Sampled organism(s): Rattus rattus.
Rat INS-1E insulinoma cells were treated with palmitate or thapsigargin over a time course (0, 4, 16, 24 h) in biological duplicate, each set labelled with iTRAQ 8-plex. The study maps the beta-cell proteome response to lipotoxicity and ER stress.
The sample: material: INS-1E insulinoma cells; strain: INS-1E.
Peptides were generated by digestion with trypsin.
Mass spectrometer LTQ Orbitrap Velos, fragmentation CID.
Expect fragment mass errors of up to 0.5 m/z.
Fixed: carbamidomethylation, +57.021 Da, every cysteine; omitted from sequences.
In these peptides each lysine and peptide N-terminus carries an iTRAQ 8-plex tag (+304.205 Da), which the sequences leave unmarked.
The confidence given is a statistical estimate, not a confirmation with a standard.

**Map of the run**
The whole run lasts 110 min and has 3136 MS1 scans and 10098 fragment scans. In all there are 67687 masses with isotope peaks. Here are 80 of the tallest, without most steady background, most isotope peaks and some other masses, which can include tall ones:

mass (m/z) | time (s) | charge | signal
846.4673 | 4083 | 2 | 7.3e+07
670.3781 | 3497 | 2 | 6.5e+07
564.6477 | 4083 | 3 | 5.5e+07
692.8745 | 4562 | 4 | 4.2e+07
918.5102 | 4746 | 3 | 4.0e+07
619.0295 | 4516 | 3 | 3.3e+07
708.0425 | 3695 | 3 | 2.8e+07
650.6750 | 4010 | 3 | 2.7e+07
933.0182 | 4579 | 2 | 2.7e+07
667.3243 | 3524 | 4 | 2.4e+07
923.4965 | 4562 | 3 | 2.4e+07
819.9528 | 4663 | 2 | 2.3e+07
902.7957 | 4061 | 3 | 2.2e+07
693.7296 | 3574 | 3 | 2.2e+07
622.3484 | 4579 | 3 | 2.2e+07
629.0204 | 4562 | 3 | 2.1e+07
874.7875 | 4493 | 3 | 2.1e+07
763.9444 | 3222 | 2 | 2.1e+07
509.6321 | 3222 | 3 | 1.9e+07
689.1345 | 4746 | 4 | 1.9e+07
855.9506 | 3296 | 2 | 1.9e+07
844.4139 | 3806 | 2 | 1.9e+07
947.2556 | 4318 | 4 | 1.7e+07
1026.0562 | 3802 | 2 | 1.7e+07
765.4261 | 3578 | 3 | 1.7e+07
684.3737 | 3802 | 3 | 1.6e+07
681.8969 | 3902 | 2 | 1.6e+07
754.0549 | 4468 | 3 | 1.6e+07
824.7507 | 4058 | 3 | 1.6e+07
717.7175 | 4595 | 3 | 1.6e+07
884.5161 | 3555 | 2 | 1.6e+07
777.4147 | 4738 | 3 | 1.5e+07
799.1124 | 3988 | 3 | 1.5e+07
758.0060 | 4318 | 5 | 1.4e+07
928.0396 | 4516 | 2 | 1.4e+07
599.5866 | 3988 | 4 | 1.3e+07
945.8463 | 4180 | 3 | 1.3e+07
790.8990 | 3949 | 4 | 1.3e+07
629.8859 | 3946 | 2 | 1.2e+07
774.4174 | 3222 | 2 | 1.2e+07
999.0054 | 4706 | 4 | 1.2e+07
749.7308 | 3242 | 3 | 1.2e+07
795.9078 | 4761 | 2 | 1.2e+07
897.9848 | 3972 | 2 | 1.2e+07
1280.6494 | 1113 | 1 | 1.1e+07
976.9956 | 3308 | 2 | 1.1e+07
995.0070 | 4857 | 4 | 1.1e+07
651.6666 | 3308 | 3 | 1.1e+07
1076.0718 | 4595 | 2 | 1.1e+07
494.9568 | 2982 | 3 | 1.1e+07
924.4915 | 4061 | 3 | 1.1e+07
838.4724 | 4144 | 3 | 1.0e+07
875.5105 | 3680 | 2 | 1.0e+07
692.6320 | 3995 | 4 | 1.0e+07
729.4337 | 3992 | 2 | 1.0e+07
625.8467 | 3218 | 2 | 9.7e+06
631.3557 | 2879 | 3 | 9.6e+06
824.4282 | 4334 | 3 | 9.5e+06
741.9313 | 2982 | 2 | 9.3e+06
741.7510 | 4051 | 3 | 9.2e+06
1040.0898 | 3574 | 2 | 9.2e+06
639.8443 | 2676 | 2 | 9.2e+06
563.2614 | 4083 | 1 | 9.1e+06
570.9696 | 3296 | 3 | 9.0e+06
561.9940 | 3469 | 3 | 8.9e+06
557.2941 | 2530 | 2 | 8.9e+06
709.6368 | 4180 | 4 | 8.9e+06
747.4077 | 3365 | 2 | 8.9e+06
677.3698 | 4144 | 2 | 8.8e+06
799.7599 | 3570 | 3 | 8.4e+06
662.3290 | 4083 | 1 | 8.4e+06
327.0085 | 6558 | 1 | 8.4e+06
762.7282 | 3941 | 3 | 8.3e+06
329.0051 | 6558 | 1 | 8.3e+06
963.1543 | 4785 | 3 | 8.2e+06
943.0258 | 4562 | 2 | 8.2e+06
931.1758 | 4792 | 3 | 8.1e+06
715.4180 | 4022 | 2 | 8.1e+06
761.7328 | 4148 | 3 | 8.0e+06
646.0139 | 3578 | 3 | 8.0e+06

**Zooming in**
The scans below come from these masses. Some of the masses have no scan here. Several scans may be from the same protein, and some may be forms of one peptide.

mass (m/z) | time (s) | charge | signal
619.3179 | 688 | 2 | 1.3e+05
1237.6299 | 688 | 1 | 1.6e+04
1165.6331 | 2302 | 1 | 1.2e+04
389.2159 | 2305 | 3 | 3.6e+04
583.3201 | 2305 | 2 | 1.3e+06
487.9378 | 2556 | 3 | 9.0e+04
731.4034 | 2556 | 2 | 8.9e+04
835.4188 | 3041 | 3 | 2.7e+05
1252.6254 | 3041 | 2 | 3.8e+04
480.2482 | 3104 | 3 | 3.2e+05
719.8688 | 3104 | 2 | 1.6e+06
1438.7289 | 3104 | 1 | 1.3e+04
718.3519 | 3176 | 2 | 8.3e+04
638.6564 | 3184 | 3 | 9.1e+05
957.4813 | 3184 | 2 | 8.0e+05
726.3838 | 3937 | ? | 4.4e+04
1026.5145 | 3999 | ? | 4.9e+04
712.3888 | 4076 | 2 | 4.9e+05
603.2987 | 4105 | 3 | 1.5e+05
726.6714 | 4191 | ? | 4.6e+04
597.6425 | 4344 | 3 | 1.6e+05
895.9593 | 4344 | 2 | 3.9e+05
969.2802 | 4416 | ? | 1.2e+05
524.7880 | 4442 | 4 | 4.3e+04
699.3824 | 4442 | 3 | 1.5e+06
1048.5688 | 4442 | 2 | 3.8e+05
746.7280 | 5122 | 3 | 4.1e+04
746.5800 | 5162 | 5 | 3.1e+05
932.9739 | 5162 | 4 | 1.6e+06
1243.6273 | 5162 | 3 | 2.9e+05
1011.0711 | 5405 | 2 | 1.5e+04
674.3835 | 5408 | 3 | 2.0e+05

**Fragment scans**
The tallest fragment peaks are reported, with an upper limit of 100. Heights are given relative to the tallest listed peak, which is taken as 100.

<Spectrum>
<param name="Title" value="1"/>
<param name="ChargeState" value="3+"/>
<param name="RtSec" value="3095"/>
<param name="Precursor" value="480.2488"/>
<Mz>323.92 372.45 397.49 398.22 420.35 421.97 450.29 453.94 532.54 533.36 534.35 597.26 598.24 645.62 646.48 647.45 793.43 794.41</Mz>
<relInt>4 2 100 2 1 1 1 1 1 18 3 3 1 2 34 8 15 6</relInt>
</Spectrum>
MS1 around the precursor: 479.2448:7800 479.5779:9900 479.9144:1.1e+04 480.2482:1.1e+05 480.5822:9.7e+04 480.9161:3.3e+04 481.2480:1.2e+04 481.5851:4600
Putative peptide: DLLPVM(ox)CDR
P(correct): 99%
From: Ubiquitin carboxyl-terminal hydrolase 7 (Usp7, Q4VSI4, Rattus norvegicus)
What each peak is:
323.92 → b3(2+)
372.45 → b4(2+)
397.49 → y6(2+)
420.35 → b1
450.29 → y3
533.36 → b2
534.35 → b2 M+1
597.26 → y4
598.24 → y4 M+1
646.48 → b3
647.45 → b3 M+1
793.43 → y6
794.41 → y6 M+1

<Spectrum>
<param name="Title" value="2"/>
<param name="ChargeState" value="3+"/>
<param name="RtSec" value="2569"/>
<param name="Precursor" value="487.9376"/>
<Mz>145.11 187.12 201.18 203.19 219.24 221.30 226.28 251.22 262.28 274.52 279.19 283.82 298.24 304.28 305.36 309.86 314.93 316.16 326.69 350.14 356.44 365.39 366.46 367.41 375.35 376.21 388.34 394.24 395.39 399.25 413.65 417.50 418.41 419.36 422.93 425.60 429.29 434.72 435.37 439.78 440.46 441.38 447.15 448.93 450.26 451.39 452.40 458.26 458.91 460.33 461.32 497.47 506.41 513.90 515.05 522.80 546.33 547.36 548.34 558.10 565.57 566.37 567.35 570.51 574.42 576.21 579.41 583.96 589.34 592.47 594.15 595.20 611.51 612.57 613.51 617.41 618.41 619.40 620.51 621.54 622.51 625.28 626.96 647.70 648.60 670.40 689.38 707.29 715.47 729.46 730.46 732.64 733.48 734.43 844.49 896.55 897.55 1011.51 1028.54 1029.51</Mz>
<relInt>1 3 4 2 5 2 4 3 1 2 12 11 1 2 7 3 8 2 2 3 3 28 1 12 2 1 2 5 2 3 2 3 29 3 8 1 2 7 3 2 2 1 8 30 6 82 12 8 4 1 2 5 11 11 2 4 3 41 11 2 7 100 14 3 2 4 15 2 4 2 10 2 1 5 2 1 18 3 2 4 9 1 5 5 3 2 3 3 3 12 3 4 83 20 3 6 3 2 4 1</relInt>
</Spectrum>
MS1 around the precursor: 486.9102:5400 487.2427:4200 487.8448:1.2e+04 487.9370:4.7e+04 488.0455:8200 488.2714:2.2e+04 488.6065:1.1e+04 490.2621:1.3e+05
Putative peptide: LEADYDK
P(correct): 99%
From: Regulator of nonsense transcripts 1 (Upf1, A0A0U1RS25, Rattus norvegicus)
What each peak is:
283.82 → y2(2+)
365.39 → y3(2+)
367.41 → b4(2+)
418.41 → b1
419.36 → b1 M+1
422.93 → y4(2+)
448.93 → b5(2+)
451.39 → y1
452.40 → y1 M+1
458.26 → y5(2+)
506.41 → b6(2+)
513.90 → y6-H2O(2+)
522.80 → y6(2+)
547.36 → b2
566.37 → y2
567.35 → y2 M+1
618.41 → b3
619.40 → b3 M+1
715.47 → b4-H2O
729.46 → y3
730.46 → y3 M+1
733.48 → b4
734.43 → b4 M+1
844.49 → y4
896.55 → b5
1011.51 → b6

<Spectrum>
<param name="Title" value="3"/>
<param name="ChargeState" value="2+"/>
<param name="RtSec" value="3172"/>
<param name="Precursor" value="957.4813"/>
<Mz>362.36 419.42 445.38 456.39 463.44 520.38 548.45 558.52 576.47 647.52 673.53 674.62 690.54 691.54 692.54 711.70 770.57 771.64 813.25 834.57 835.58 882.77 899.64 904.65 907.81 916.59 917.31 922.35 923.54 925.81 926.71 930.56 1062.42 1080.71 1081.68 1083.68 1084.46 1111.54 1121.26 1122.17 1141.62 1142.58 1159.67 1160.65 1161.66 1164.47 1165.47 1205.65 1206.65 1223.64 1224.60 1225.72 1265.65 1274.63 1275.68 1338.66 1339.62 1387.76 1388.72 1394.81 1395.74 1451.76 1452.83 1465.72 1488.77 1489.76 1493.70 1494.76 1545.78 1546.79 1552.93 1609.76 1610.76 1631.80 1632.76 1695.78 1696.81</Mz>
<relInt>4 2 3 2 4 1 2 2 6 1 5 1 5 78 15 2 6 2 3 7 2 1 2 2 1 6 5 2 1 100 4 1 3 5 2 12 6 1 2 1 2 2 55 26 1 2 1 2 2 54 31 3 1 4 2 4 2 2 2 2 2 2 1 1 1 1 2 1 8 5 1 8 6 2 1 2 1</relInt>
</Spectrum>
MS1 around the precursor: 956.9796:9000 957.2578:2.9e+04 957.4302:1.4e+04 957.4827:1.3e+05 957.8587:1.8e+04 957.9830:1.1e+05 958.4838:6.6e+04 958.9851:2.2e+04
Putative peptide: GTLDPYEGQEVM(ox)VR
P(correct): 99%
From: Platelet-activating factor acetylhydrolase 2, cytoplasmic (Pafah2, P83006, Rattus norvegicus)
What each peak is:
362.36 → b1
445.38 → b2-H2O
463.44 → b2
520.38 → y4
558.52 → b3-H2O
576.47 → b3
673.53 → b4-H2O
674.62 → b4-H2O M+1
691.54 → b4
692.54 → b4 M+1
770.57 → b5-H2O
771.64 → b5-H2O M+1
834.57 → y7
835.58 → y7 M+1
1080.71 → b7
1081.68 → b7 M+1
1205.65 → y10-H2O
1223.64 → y10
1224.60 → y10 M+1
1338.66 → y11
1339.62 → y11 M+1
1394.81 → b10
1395.74 → b10 M+1

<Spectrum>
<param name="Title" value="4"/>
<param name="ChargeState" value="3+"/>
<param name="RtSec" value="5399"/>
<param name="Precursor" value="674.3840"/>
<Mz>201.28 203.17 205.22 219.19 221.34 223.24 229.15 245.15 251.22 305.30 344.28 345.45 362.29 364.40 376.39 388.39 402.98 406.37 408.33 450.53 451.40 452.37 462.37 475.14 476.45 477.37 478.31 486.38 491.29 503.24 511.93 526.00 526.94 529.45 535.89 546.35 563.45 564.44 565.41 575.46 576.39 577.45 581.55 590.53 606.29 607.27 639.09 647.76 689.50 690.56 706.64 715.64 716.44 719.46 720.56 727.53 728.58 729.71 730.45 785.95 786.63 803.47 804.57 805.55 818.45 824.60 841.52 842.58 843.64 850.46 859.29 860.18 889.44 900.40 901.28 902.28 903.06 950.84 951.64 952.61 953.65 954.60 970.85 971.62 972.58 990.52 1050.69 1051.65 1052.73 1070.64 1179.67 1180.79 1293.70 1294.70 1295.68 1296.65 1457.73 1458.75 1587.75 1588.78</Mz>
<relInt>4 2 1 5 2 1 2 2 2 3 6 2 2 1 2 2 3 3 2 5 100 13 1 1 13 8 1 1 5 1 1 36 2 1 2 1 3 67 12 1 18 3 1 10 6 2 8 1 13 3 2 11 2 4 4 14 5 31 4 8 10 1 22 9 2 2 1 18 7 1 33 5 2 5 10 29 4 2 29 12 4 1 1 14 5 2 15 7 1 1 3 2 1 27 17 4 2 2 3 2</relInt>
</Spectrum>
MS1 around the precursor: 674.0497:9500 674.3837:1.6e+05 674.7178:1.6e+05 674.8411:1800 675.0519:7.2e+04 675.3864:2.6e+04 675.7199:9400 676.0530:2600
Putative peptide: TAVLDFVEDYLK
P(correct): 99%
From: Syntaxin-18 (Stx18, Q68FW4, Rattus norvegicus)
What each peak is:
406.37 → b1
451.40 → y1
452.37 → y1 M+1
476.45 → b6(2+)
526.00 → b7(2+)
564.44 → y2
565.41 → y2 M+1
576.39 → b3
577.45 → b3 M+1
590.53 → b8(2+)
639.09 → b9-H2O(2+)
689.50 → b4
690.56 → b4 M+1
727.53 → y3
728.58 → y3 M+1
729.71 → b10(2+)
785.95 → b11(2+)
804.57 → b5
805.55 → b5 M+1
824.60 → y4-H2O
842.58 → y4
843.64 → y4 M+1
951.64 → b6
952.61 → b6 M+1
971.62 → y5
972.58 → y5 M+1
1050.69 → b7
1051.65 → b7 M+1
1070.64 → y6
1179.67 → b8
1180.79 → b8 M+1
1294.70 → b9
1295.68 → b9 M+1
1457.73 → b10
1458.75 → b10 M+1

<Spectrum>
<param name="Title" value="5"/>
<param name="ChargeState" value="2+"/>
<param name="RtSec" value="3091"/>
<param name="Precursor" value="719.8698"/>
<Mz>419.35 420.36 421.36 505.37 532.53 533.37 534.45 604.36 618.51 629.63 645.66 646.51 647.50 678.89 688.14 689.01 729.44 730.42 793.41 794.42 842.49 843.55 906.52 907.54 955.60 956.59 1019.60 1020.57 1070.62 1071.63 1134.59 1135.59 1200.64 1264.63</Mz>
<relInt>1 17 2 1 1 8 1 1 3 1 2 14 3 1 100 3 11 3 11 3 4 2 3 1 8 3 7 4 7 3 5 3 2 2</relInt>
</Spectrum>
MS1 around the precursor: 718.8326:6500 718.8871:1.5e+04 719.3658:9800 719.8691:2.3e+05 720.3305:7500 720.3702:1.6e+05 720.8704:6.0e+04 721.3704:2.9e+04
Same neutral mass as scan 1, at another charge and at about the same time. Recurring here: scan 1's b1, b2, b3 and y6.
Putative peptide: DLLPVM(ox)CDR
P(correct): 99%
From: Ubiquitin carboxyl-terminal hydrolase 7 (Usp7, Q4VSI4, Rattus norvegicus)
What each peak is:
420.36 → b1
421.36 → b1 M+1
505.37 → a2
533.37 → b2
534.45 → b2 M+1
618.51 → a3
646.51 → b3
647.50 → b3 M+1
793.41 → y6
794.42 → y6 M+1
842.49 → b5
843.55 → b5 M+1
906.52 → y7
907.54 → y7 M+1
1019.60 → y8
1020.57 → y8 M+1

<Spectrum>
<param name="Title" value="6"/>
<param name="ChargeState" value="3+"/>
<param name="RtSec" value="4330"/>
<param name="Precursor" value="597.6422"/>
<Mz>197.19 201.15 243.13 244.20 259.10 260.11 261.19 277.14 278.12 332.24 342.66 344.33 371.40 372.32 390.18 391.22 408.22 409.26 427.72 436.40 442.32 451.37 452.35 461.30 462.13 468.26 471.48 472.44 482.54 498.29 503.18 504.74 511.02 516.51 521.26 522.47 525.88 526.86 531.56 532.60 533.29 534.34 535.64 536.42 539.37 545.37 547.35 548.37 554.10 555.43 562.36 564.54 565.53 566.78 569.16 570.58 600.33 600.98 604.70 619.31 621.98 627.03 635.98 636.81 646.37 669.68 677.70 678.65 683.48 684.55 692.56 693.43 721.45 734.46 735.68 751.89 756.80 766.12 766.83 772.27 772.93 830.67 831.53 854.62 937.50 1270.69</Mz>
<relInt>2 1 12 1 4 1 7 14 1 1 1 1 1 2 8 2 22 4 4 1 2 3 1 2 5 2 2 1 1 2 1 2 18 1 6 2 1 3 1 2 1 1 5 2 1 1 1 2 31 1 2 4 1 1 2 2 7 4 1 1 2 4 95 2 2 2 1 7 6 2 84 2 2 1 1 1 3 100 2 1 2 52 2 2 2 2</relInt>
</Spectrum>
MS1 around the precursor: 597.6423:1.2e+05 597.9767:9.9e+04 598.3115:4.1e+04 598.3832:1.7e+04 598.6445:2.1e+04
Putative peptide: HLEGLSEEAIM(ox)EL
P(correct): 99%
From: Phosphoglycerate mutase 1 (Pgam1, P25113, Rattus norvegicus)
What each peak is:
243.13 → y2-H2O
261.19 → y2
390.18 → y3-H2O
391.22 → y3-H2O M+1
408.22 → y3
409.26 → y3 M+1
427.72 → b5(2+)
442.32 → b1
521.26 → y4
526.86 → b7-H2O(2+)
600.33 → b8(2+)
627.03 → b9-H2O(2+)
635.98 → b9(2+)
683.48 → b10-H2O(2+)
692.56 → b10(2+)
721.45 → y6
766.12 → b11(2+)
830.67 → b12(2+)
854.62 → b5

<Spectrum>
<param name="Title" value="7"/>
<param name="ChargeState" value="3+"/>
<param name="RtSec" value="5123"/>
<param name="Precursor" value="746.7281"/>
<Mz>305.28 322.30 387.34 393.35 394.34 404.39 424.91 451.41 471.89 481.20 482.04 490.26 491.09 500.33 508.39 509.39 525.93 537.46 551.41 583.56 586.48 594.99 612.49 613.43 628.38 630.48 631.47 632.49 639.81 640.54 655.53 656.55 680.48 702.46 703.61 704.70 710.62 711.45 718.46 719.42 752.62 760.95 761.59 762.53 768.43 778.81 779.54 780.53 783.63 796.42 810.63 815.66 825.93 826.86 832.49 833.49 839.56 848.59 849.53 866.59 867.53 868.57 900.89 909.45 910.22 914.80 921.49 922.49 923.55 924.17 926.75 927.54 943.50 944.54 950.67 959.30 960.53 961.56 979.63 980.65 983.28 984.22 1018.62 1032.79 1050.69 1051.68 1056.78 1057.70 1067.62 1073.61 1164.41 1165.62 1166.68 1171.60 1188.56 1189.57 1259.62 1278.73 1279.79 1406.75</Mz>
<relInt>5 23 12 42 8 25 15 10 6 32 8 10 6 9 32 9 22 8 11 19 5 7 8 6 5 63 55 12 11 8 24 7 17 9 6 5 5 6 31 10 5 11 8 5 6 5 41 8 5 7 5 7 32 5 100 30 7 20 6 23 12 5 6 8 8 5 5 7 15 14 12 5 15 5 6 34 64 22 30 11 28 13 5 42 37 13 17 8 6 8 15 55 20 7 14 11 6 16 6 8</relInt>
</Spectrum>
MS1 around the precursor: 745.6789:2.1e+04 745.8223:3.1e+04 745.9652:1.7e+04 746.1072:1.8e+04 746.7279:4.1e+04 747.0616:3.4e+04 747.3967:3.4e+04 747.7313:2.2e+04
Putative peptide: VFEVSLADLQND(-h2o)EVAFR
P(correct): 55%
Also possible: VFEVSLADLQNDE(-h2o)VAFR (30%); other (15%)
Localization is not certain.
From: Small ribosomal subunit protein eS1 (Rps3a, P49242, Rattus norvegicus)
What each peak is (best match):
305.28 → y2-NH3
322.30 → y2
393.35 → y3
394.34 → y3 M+1
404.39 → b1
481.20 → y8(2+)
525.93 → b7(2+)
537.46 → y9(2+)
551.41 → b2
583.56 → b8(2+)
594.99 → y10(2+)
630.48 → y11(2+)
639.81 → b9(2+)
680.48 → b3
718.46 → y6
719.42 → y6 M+1
760.95 → b11(2+)
779.54 → b4
780.53 → b4 M+1
832.49 → y7
833.49 → y7 M+1
848.59 → b5-H2O
849.53 → b5-H2O M+1
866.59 → b5
867.53 → b5 M+1
923.55 → b14(2+)
943.50 → y8-NH3
944.54 → y8-NH3 M+1
959.30 → b15(2+)
960.53 → y8
961.56 → y8 M+1
979.63 → b6
980.65 → b6 M+1
1032.79 → b16(2+)
1050.69 → b7
1051.68 → b7 M+1
1073.61 → y9
1165.62 → b8
1166.68 → b8 M+1
1171.60 → y10-NH3
1188.56 → y10
1189.57 → y10 M+1
1259.62 → y11
1278.73 → b9
1279.79 → b9 M+1
1406.75 → b10

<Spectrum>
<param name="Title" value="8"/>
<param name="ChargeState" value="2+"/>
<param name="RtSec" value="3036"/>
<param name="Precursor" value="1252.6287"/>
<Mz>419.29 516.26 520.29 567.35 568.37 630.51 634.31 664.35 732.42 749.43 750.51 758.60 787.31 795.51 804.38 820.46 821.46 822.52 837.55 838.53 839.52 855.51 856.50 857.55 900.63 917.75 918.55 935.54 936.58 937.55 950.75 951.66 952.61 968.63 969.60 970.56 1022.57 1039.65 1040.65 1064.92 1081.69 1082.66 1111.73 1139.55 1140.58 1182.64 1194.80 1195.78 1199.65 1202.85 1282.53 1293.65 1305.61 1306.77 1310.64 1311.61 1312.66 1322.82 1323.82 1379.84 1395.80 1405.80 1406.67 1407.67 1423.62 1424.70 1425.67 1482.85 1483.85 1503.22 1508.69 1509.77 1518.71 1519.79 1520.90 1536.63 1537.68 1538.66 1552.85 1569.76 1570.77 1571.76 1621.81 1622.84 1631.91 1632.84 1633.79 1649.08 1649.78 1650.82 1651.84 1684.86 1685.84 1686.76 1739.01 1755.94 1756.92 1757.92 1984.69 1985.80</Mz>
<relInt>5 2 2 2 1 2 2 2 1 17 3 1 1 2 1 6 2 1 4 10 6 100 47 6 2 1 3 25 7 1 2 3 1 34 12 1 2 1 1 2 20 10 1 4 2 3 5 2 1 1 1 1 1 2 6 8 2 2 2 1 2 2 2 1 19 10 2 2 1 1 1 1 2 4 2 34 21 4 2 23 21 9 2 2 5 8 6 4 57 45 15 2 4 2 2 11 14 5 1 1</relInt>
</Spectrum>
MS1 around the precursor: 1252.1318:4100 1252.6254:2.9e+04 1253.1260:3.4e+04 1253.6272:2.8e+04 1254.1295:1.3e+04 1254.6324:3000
Putative peptide: NTNDAN(deam)SCQIIIPQNQVNR
P(correct): 99%
From: Rab GDP dissociation inhibitor alpha (Gdi1, P50398, Rattus norvegicus) (or a close relative)
What each peak is:
419.29 → b1
516.26 → y4
630.51 → y5
749.43 → b4
750.51 → b4 M+1
820.46 → b5
821.46 → b5 M+1
837.55 → y7-H2O
838.53 → y7-NH3
839.52 → y7-NH3 M+1
855.51 → y7
856.50 → y7 M+1
918.55 → b6-NH3
935.54 → b6
936.58 → b6 M+1
951.66 → y8-NH3
952.61 → y8-NH3 M+1
968.63 → y8
969.60 → y8 M+1
1081.69 → y9
1082.66 → y9 M+1
1182.64 → b8
1194.80 → y10
1195.78 → y10 M+1
1310.64 → b9
1405.80 → b10-H2O
1423.62 → b10
1424.70 → b10 M+1
1482.85 → y12
1483.85 → y12 M+1
1518.71 → b11-H2O
1519.79 → b11-NH3
1520.90 → b11-NH3 M+1
1536.63 → b11
1537.68 → b11 M+1
1552.85 → y13-NH3
1569.76 → y13
1570.77 → y13 M+1
1621.81 → a12
1631.91 → b12-H2O
1632.84 → b12-NH3
1633.79 → b12-NH3 M+1
1649.78 → b12
1650.82 → b12 M+1
1684.86 → y14
1739.01 → y15-NH3
1755.94 → y15
1756.92 → y15 M+1

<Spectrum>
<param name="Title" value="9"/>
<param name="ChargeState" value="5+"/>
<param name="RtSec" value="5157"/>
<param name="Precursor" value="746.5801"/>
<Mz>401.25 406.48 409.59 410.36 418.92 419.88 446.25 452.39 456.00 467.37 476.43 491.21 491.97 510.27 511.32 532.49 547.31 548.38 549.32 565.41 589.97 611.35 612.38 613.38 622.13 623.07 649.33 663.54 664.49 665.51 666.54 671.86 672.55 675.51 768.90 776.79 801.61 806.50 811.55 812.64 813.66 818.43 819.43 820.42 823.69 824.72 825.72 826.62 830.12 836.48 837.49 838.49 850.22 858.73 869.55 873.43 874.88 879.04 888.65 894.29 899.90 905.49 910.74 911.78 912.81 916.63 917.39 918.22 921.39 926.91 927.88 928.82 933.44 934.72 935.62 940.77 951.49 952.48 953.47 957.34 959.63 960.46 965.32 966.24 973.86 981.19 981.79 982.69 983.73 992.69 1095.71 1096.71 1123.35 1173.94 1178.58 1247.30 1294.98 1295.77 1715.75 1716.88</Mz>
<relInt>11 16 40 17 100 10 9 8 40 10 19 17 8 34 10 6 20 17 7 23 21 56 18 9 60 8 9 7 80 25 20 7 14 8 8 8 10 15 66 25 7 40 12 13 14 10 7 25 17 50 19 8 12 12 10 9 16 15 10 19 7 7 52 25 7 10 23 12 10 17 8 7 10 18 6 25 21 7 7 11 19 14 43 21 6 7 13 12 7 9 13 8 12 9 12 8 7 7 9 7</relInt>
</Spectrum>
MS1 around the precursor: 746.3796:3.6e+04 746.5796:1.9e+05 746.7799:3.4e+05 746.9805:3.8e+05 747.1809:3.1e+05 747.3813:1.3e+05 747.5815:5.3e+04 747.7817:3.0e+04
Putative peptide: FLVFVANFDENDPKTFEGVDPQTTSM(ox)R
P(correct): 99%
From: Rab GDP dissociation inhibitor alpha (Gdi1, P50398, Rattus norvegicus)
What each peak is:
418.92 → y7(2+)
452.39 → b1
456.00 → b5(2+)
476.43 → y8(2+)
510.27 → y4
511.32 → y4 M+1
565.41 → b2
611.35 → y5
612.38 → y5 M+1
622.13 → b8(2+)
664.49 → b3
665.51 → b3 M+1
811.55 → b4
812.64 → b4 M+1
818.43 → y7-H2O
830.12 → y19(3+)
836.48 → y7
837.49 → y7 M+1
879.04 → y20(3+)
910.74 → b5
911.78 → b5 M+1
933.44 → y8-H2O
940.77 → y22(3+)
951.49 → y8
952.48 → y8 M+1
973.86 → y23(3+)
981.79 → b6
1095.71 → b7
1096.71 → b7 M+1
1123.35 → b14(2+)
1173.94 → b15(2+)
1247.30 → b16(2+)

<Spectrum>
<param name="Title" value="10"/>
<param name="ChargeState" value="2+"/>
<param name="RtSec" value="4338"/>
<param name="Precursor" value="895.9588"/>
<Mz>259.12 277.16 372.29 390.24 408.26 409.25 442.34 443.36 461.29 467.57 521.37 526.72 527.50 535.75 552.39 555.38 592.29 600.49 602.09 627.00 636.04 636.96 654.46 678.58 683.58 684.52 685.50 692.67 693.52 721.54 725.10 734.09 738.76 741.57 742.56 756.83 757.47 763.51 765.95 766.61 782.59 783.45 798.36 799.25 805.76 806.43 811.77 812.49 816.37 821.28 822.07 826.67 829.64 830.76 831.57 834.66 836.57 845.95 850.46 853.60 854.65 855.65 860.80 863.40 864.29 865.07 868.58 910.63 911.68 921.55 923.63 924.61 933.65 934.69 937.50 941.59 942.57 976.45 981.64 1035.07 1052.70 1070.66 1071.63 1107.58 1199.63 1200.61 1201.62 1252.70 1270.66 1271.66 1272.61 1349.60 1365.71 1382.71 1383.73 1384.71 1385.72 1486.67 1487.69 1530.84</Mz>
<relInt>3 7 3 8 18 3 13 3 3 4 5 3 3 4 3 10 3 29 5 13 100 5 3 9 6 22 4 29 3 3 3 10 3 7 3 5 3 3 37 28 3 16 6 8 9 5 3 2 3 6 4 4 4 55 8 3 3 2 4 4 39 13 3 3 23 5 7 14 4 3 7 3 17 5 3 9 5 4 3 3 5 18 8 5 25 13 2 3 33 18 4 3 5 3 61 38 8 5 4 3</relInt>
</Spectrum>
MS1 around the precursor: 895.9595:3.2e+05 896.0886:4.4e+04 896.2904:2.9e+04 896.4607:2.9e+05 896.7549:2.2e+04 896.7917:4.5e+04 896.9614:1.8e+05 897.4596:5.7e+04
Same neutral mass as scan 6, in a different charge state and at about the same time. Shared peaks include that scan's b8(2+), b9(2+), b10(2+), b11(2+), b12(2+), y3, y4 and y6.
Putative peptide: HLEGLSEEAIM(ox)EL
P(correct): 99%
From: Phosphoglycerate mutase 1 (Pgam1, P25113, Rattus norvegicus)
What each peak is:
390.24 → y3-H2O
408.26 → y3
409.25 → y3 M+1
442.34 → b1
443.36 → b1 M+1
521.37 → y4
555.38 → b2
592.29 → y5
600.49 → b8(2+)
636.04 → b9(2+)
684.52 → b3
685.50 → b3 M+1
692.67 → b10(2+)
721.54 → y6
741.57 → b4
742.56 → b4 M+1
765.95 → b11(2+)
826.67 → a5
830.76 → b12(2+)
836.57 → b5-H2O
850.46 → y7
854.65 → b5
855.65 → b5 M+1
923.63 → b6-H2O
924.61 → b6-H2O M+1
937.50 → y8
941.59 → b6
942.57 → b6 M+1
1052.70 → b7-H2O
1070.66 → b7
1071.63 → b7 M+1
1107.58 → y10
1199.63 → b8
1200.61 → b8 M+1
1252.70 → b9-H2O
1270.66 → b9
1271.66 → b9 M+1
1349.60 → y12
1365.71 → b10-H2O
1383.73 → b10
1384.71 → b10 M+1
1530.84 → b11

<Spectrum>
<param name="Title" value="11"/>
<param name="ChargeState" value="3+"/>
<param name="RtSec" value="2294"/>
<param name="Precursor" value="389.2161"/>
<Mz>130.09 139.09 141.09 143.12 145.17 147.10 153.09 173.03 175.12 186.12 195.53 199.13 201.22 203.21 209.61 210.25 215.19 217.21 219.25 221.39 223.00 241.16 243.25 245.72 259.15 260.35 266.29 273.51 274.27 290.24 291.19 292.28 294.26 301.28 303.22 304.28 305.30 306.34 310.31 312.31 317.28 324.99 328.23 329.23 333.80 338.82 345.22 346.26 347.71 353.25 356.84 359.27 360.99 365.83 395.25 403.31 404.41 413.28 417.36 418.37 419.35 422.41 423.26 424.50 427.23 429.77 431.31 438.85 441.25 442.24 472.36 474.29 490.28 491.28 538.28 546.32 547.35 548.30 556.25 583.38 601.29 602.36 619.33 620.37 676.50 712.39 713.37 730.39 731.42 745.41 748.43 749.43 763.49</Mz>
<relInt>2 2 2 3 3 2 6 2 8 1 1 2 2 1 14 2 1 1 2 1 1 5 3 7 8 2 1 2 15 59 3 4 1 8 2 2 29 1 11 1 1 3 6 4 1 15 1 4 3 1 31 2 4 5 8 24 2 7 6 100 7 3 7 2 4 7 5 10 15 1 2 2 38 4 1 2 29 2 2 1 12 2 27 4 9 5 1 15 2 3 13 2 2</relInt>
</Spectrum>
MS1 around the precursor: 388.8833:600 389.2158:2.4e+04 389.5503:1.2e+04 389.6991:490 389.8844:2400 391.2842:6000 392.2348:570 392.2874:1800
Putative peptide: IEESIDR
P(correct): 95%
Also possible: LEESLDR (5%)
These differ only by I and L, which have the same mass.
From: DNA replication licensing factor MCM6 (Mcm6, A0ABK0L4H1, Rattus norvegicus) (or a close relative)
What each peak is (best match):
175.12 → y1
245.72 → y4(2+)
274.27 → b2(2+)
290.24 → y2
310.31 → y5(2+)
338.82 → b3(2+)
403.31 → y3
404.41 → y3 M+1
418.37 → b1
419.35 → b1 M+1
438.85 → b5(2+)
490.28 → y4
491.28 → y4 M+1
547.35 → b2
548.30 → b2 M+1
619.33 → y5
620.37 → y5 M+1
676.50 → b3
730.39 → y6-H2O
748.43 → y6
749.43 → y6 M+1

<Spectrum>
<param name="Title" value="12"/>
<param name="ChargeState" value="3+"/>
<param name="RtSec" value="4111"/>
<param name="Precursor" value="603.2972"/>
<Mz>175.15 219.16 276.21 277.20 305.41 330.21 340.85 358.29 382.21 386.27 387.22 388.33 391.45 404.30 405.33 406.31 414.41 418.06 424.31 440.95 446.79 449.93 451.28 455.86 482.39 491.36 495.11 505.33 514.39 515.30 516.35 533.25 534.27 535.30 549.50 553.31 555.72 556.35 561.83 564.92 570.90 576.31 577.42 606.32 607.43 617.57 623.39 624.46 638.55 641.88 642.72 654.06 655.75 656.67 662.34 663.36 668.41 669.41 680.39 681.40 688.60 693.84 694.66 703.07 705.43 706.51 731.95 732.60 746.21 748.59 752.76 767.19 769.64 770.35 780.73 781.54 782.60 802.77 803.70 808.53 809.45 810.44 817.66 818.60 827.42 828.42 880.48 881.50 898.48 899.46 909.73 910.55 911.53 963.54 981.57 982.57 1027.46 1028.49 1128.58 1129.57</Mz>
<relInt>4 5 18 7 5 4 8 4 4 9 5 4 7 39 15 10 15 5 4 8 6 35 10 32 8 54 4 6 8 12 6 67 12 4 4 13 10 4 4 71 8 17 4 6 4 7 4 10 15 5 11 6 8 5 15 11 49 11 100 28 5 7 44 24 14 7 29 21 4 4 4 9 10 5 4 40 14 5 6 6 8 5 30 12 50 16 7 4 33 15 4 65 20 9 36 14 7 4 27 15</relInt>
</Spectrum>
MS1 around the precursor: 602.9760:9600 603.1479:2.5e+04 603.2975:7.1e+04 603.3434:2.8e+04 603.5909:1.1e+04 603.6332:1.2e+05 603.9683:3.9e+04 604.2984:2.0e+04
Putative peptide: TFDLEAM(ox)FEQTR
P(correct): 99%
From: WD repeat-containing protein 70 (Wdr70, Q5EB92, Rattus norvegicus)
What each peak is:
175.15 → y1
276.21 → y2
386.27 → y3-H2O
404.30 → y3
414.41 → y6(2+)
449.93 → y7(2+)
455.86 → b5(2+)
482.39 → b6-H2O(2+)
491.36 → b6(2+)
514.39 → y8(2+)
515.30 → y4-H2O
533.25 → y4
534.27 → y4 M+1
553.31 → b2
564.92 → b7(2+)
570.90 → y9(2+)
638.55 → b8(2+)
662.34 → y5-H2O
668.41 → b3
669.41 → b3 M+1
680.39 → y5
681.40 → y5 M+1
703.07 → b9(2+)
767.19 → b10(2+)
781.54 → b4
782.60 → b4 M+1
817.66 → b11(2+)
827.42 → y6
828.42 → y6 M+1
880.48 → y7-H2O
881.50 → y7-H2O M+1
898.48 → y7
899.46 → y7 M+1
910.55 → b5
911.53 → b5 M+1
963.54 → b6-H2O
981.57 → b6
982.57 → b6 M+1
1027.46 → y8
1028.49 → y8 M+1
1128.58 → b7
1129.57 → b7 M+1

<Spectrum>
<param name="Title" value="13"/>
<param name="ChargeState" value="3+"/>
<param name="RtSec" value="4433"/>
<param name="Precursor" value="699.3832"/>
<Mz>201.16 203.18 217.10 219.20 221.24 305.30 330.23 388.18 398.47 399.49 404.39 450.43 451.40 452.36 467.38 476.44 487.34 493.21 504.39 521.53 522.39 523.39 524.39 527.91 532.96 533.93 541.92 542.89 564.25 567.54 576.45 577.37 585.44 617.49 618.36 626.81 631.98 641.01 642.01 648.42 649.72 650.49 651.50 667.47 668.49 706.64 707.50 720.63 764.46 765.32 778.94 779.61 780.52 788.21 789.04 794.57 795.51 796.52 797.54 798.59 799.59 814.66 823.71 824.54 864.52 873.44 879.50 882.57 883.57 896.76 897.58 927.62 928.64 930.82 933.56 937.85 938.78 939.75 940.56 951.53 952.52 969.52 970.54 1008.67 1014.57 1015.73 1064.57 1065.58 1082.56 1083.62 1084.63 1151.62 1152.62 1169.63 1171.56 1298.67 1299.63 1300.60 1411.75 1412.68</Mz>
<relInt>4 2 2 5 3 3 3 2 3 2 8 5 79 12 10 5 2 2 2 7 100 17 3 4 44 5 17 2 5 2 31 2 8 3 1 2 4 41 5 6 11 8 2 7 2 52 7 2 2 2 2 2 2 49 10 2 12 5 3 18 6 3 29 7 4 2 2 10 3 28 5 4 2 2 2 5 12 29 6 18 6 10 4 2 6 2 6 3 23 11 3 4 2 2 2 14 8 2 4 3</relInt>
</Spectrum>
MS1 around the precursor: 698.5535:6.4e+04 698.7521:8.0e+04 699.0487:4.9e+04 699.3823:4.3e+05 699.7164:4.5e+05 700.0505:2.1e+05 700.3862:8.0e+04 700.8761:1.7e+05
Putative peptide: VEDFSSISELYAK
P(correct): 99%
From: PDZ domain-containing protein GIPC2 (Gipc2, Q498D9, Rattus norvegicus)
What each peak is:
404.39 → b1
451.40 → y1
452.36 → y1 M+1
504.39 → y2-H2O
522.39 → y2
523.39 → y2 M+1
532.96 → b7-H2O(2+)
541.92 → b7(2+)
576.45 → b8-H2O(2+)
585.44 → b8(2+)
641.01 → b9-H2O(2+)
648.42 → b3
649.72 → b9(2+)
667.47 → y3-H2O
668.49 → y3-H2O M+1
706.64 → b10(2+)
778.94 → b11-H2O(2+)
780.52 → y4-H2O
788.21 → b11(2+)
795.51 → b4
796.52 → b4 M+1
798.59 → y4
799.59 → y4 M+1
823.71 → b12(2+)
864.52 → b5-H2O
882.57 → b5
883.57 → b5 M+1
927.62 → y5
928.64 → y5 M+1
951.53 → b6-H2O
952.52 → b6-H2O M+1
969.52 → b6
970.54 → b6 M+1
1014.57 → y6
1015.73 → y6 M+1
1064.57 → b7-H2O
1065.58 → b7-H2O M+1
1082.56 → b7
1083.62 → b7 M+1
1151.62 → b8-H2O
1152.62 → b8-H2O M+1
1169.63 → b8
1298.67 → b9
1299.63 → b9 M+1
1411.75 → b10
1412.68 → b10 M+1

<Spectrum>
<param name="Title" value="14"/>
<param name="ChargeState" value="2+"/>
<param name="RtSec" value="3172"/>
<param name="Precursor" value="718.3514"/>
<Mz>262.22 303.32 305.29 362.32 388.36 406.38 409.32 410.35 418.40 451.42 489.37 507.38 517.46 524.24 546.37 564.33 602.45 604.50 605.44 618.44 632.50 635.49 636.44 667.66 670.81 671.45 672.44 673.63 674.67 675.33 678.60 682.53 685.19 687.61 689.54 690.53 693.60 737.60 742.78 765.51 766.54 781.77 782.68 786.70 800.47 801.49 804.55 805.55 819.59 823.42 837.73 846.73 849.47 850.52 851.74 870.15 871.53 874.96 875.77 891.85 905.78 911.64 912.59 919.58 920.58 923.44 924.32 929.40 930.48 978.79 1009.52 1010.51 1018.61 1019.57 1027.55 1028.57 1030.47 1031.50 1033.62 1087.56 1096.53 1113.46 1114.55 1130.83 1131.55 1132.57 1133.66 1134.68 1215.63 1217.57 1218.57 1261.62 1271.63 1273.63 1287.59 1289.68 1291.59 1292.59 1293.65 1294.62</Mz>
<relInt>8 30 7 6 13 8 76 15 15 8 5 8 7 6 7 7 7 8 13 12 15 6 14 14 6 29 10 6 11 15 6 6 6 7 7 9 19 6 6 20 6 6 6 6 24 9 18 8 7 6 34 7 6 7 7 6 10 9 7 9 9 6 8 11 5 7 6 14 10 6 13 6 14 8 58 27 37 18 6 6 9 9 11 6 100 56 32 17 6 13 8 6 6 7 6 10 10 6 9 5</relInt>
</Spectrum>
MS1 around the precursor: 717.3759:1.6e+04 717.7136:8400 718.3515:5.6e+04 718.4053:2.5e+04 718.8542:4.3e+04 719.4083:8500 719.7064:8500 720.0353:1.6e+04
Putative peptide: TTEEFDSFR
P(correct): 99%
From: Guided entry of tail-anchored proteins factor CAMLG (Camlg, Q6DGG9, Rattus norvegicus)
What each peak is:
305.29 → y2-NH3
406.38 → b1
409.32 → y3
410.35 → y3 M+1
489.37 → b2-H2O
524.24 → y4
618.44 → b3-H2O
636.44 → b3
671.45 → y5
672.44 → y5 M+1
765.51 → b4
766.54 → b4 M+1
800.47 → y6
801.49 → y6 M+1
912.59 → b5
929.40 → y7
930.48 → y7 M+1
1009.52 → b6-H2O
1010.51 → b6-H2O M+1
1027.55 → b6
1028.57 → b6 M+1
1030.47 → y8
1031.50 → y8 M+1
1096.53 → b7-H2O
1114.55 → b7
1261.62 → b8

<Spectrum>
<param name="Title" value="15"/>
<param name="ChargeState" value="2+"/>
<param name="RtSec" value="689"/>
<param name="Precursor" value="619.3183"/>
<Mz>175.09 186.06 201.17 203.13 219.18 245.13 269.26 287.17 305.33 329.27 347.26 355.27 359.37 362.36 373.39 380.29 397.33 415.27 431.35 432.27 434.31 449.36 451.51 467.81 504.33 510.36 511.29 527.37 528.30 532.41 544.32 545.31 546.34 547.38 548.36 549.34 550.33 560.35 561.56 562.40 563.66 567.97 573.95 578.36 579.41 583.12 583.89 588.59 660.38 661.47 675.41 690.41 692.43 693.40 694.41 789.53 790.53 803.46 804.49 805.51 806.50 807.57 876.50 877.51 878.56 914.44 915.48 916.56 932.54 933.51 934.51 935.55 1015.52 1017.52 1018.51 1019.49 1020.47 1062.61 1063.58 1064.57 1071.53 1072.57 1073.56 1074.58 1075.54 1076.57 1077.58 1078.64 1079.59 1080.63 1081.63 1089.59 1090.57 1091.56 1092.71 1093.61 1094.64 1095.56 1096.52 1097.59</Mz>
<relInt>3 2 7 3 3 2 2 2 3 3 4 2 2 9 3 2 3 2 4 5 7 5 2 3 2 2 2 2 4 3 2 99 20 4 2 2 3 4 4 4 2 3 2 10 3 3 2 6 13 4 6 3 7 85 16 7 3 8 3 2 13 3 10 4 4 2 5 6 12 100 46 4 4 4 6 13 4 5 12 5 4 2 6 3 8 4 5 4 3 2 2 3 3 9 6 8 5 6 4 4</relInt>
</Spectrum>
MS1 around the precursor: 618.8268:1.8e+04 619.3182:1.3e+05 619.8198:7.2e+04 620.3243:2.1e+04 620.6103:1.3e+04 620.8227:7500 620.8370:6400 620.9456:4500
Putative peptide: GSEDIQER
P(correct): 99%
From: TBC1 domain family member 9B (Tbc1d9b, F1LRL4, Rattus norvegicus)
What each peak is:
175.09 → y1
287.17 → y2-NH3
362.36 → b1
415.27 → y3-NH3
431.35 → b2-H2O
432.27 → y3
449.36 → b2
527.37 → y4-H2O
528.30 → y4-NH3
545.31 → y4
546.34 → y4 M+1
550.33 → a3
560.35 → b3-H2O
578.36 → b3
579.41 → b3 M+1
660.38 → y5
661.47 → y5 M+1
675.41 → b4-H2O
693.40 → b4
694.41 → b4 M+1
806.50 → b5
807.57 → b5 M+1
876.50 → y7
877.51 → y7 M+1
916.56 → b6-H2O
1063.58 → b7
1064.57 → b7 M+1

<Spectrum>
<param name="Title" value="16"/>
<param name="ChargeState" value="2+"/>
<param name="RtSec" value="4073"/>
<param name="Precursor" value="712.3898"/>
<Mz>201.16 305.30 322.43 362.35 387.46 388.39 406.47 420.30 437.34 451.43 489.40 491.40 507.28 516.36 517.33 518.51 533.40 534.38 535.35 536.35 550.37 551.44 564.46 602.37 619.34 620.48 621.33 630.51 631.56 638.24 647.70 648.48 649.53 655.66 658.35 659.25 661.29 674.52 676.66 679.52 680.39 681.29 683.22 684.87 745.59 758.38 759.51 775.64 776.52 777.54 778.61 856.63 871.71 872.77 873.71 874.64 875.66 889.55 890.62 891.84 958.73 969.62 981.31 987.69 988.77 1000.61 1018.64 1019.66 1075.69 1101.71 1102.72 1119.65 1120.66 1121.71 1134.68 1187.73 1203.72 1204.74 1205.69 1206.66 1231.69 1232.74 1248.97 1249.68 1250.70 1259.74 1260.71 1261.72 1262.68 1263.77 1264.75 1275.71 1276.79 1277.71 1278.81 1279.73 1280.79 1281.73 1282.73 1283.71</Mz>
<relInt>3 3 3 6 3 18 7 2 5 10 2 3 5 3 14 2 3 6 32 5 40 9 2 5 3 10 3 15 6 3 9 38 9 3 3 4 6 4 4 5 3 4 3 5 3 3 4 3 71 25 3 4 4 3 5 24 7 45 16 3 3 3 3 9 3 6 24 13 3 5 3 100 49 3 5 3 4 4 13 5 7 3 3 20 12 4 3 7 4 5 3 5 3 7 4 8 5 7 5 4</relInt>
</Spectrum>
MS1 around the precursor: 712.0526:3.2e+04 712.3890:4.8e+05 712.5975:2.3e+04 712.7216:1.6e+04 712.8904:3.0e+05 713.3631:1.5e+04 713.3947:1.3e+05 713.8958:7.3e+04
Putative peptide: TELPELFDR
P(correct): 99%
From: Tyrosine--tRNA ligase, mitochondrial (Yars2, Q5I0L3, Rattus norvegicus)
What each peak is:
406.47 → b1
420.30 → y3-NH3
437.34 → y3
517.33 → b2-H2O
518.51 → b2-H2O M+1
533.40 → y4-NH3
535.35 → b2
536.35 → b2 M+1
550.37 → y4
551.44 → y4 M+1
620.48 → a3
630.51 → b3-H2O
631.56 → b3-H2O M+1
648.48 → b3
649.53 → b3 M+1
679.52 → y5
680.39 → y5 M+1
745.59 → b4
758.38 → y6-H2O
776.52 → y6
777.54 → y6 M+1
856.63 → b5-H2O
874.64 → b5
875.66 → b5 M+1
889.55 → y7
890.62 → y7 M+1
969.62 → b6-H2O
987.69 → b6
988.77 → b6 M+1
1000.61 → y8-H2O
1018.64 → y8
1019.66 → y8 M+1
1134.68 → b7
1231.69 → b8-H2O
1232.74 → b8-H2O M+1
1249.68 → b8
1250.70 → b8 M+1

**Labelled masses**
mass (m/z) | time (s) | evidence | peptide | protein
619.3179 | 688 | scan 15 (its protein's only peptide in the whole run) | GSEDIQER | Tbc1d9b (rests on one peptide)
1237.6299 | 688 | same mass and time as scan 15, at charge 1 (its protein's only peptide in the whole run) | GSEDIQER | Tbc1d9b (rests on one peptide)
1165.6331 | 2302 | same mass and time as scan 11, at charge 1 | IEESIDR | Mcm6 (or a close relative)
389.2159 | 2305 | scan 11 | IEESIDR | Mcm6 (or a close relative)
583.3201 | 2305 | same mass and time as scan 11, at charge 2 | IEESIDR | Mcm6 (or a close relative)
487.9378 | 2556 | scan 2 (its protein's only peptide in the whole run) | LEADYDK | Upf1 (rests on one peptide)
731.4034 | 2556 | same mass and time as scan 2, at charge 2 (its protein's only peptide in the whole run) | LEADYDK | Upf1 (rests on one peptide)
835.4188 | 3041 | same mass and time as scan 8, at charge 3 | NTNDAN(deam)SCQIIIPQNQVNR | Gdi1 (or a close relative)
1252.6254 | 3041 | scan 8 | NTNDAN(deam)SCQIIIPQNQVNR | Gdi1 (or a close relative)
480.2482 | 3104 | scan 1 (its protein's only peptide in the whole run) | DLLPVM(ox)CDR | Usp7 (rests on one peptide)
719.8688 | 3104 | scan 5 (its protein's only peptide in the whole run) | DLLPVM(ox)CDR | Usp7 (rests on one peptide)
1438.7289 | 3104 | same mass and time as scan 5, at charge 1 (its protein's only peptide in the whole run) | DLLPVM(ox)CDR | Usp7 (rests on one peptide)
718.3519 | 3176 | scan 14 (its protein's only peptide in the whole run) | TTEEFDSFR | Camlg (rests on one peptide)
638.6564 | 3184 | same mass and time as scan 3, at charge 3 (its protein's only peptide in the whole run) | GTLDPYEGQEVM(ox)VR | Pafah2 (rests on one peptide)
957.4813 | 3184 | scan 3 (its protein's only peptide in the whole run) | GTLDPYEGQEVM(ox)VR | Pafah2 (rests on one peptide)
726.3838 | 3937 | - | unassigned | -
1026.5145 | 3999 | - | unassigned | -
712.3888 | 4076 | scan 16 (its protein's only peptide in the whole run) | TELPELFDR | Yars2 (rests on one peptide)
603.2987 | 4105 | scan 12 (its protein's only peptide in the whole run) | TFDLEAM(ox)FEQTR | Wdr70 (rests on one peptide)
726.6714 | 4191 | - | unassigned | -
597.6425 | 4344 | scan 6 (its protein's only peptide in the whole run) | HLEGLSEEAIM(ox)EL | Pgam1 (rests on one peptide)
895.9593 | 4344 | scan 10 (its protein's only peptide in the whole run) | HLEGLSEEAIM(ox)EL | Pgam1 (rests on one peptide)
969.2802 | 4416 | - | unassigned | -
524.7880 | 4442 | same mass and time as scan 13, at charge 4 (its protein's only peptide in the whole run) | VEDFSSISELYAK | Gipc2 (rests on one peptide)
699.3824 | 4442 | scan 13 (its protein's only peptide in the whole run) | VEDFSSISELYAK | Gipc2 (rests on one peptide)
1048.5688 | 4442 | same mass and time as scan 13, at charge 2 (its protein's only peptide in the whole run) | VEDFSSISELYAK | Gipc2 (rests on one peptide)
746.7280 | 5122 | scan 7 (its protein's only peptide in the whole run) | VFEVSLADLQND(-h2o)EVAFR (site uncertain) | Rps3a (rests on one peptide)
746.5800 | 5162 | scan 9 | FLVFVANFDENDPKTFEGVDPQTTSM(ox)R | Gdi1
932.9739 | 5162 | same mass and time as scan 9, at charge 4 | FLVFVANFDENDPKTFEGVDPQTTSM(ox)R | Gdi1
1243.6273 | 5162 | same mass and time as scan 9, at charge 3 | FLVFVANFDENDPKTFEGVDPQTTSM(ox)R | Gdi1
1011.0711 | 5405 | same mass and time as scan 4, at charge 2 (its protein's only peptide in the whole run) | TAVLDFVEDYLK | Stx18 (rests on one peptide)
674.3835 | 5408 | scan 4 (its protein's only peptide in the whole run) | TAVLDFVEDYLK | Stx18 (rests on one peptide)

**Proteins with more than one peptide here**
- Scans 8 and 9: 2 peptides of Rab GDP dissociation inhibitor alpha (Gdi1, P50398, Rattus norvegicus). These scans cover residues 143-169 and 310-328 of its 447 residues. 1 of the peptides could also come from a close relative.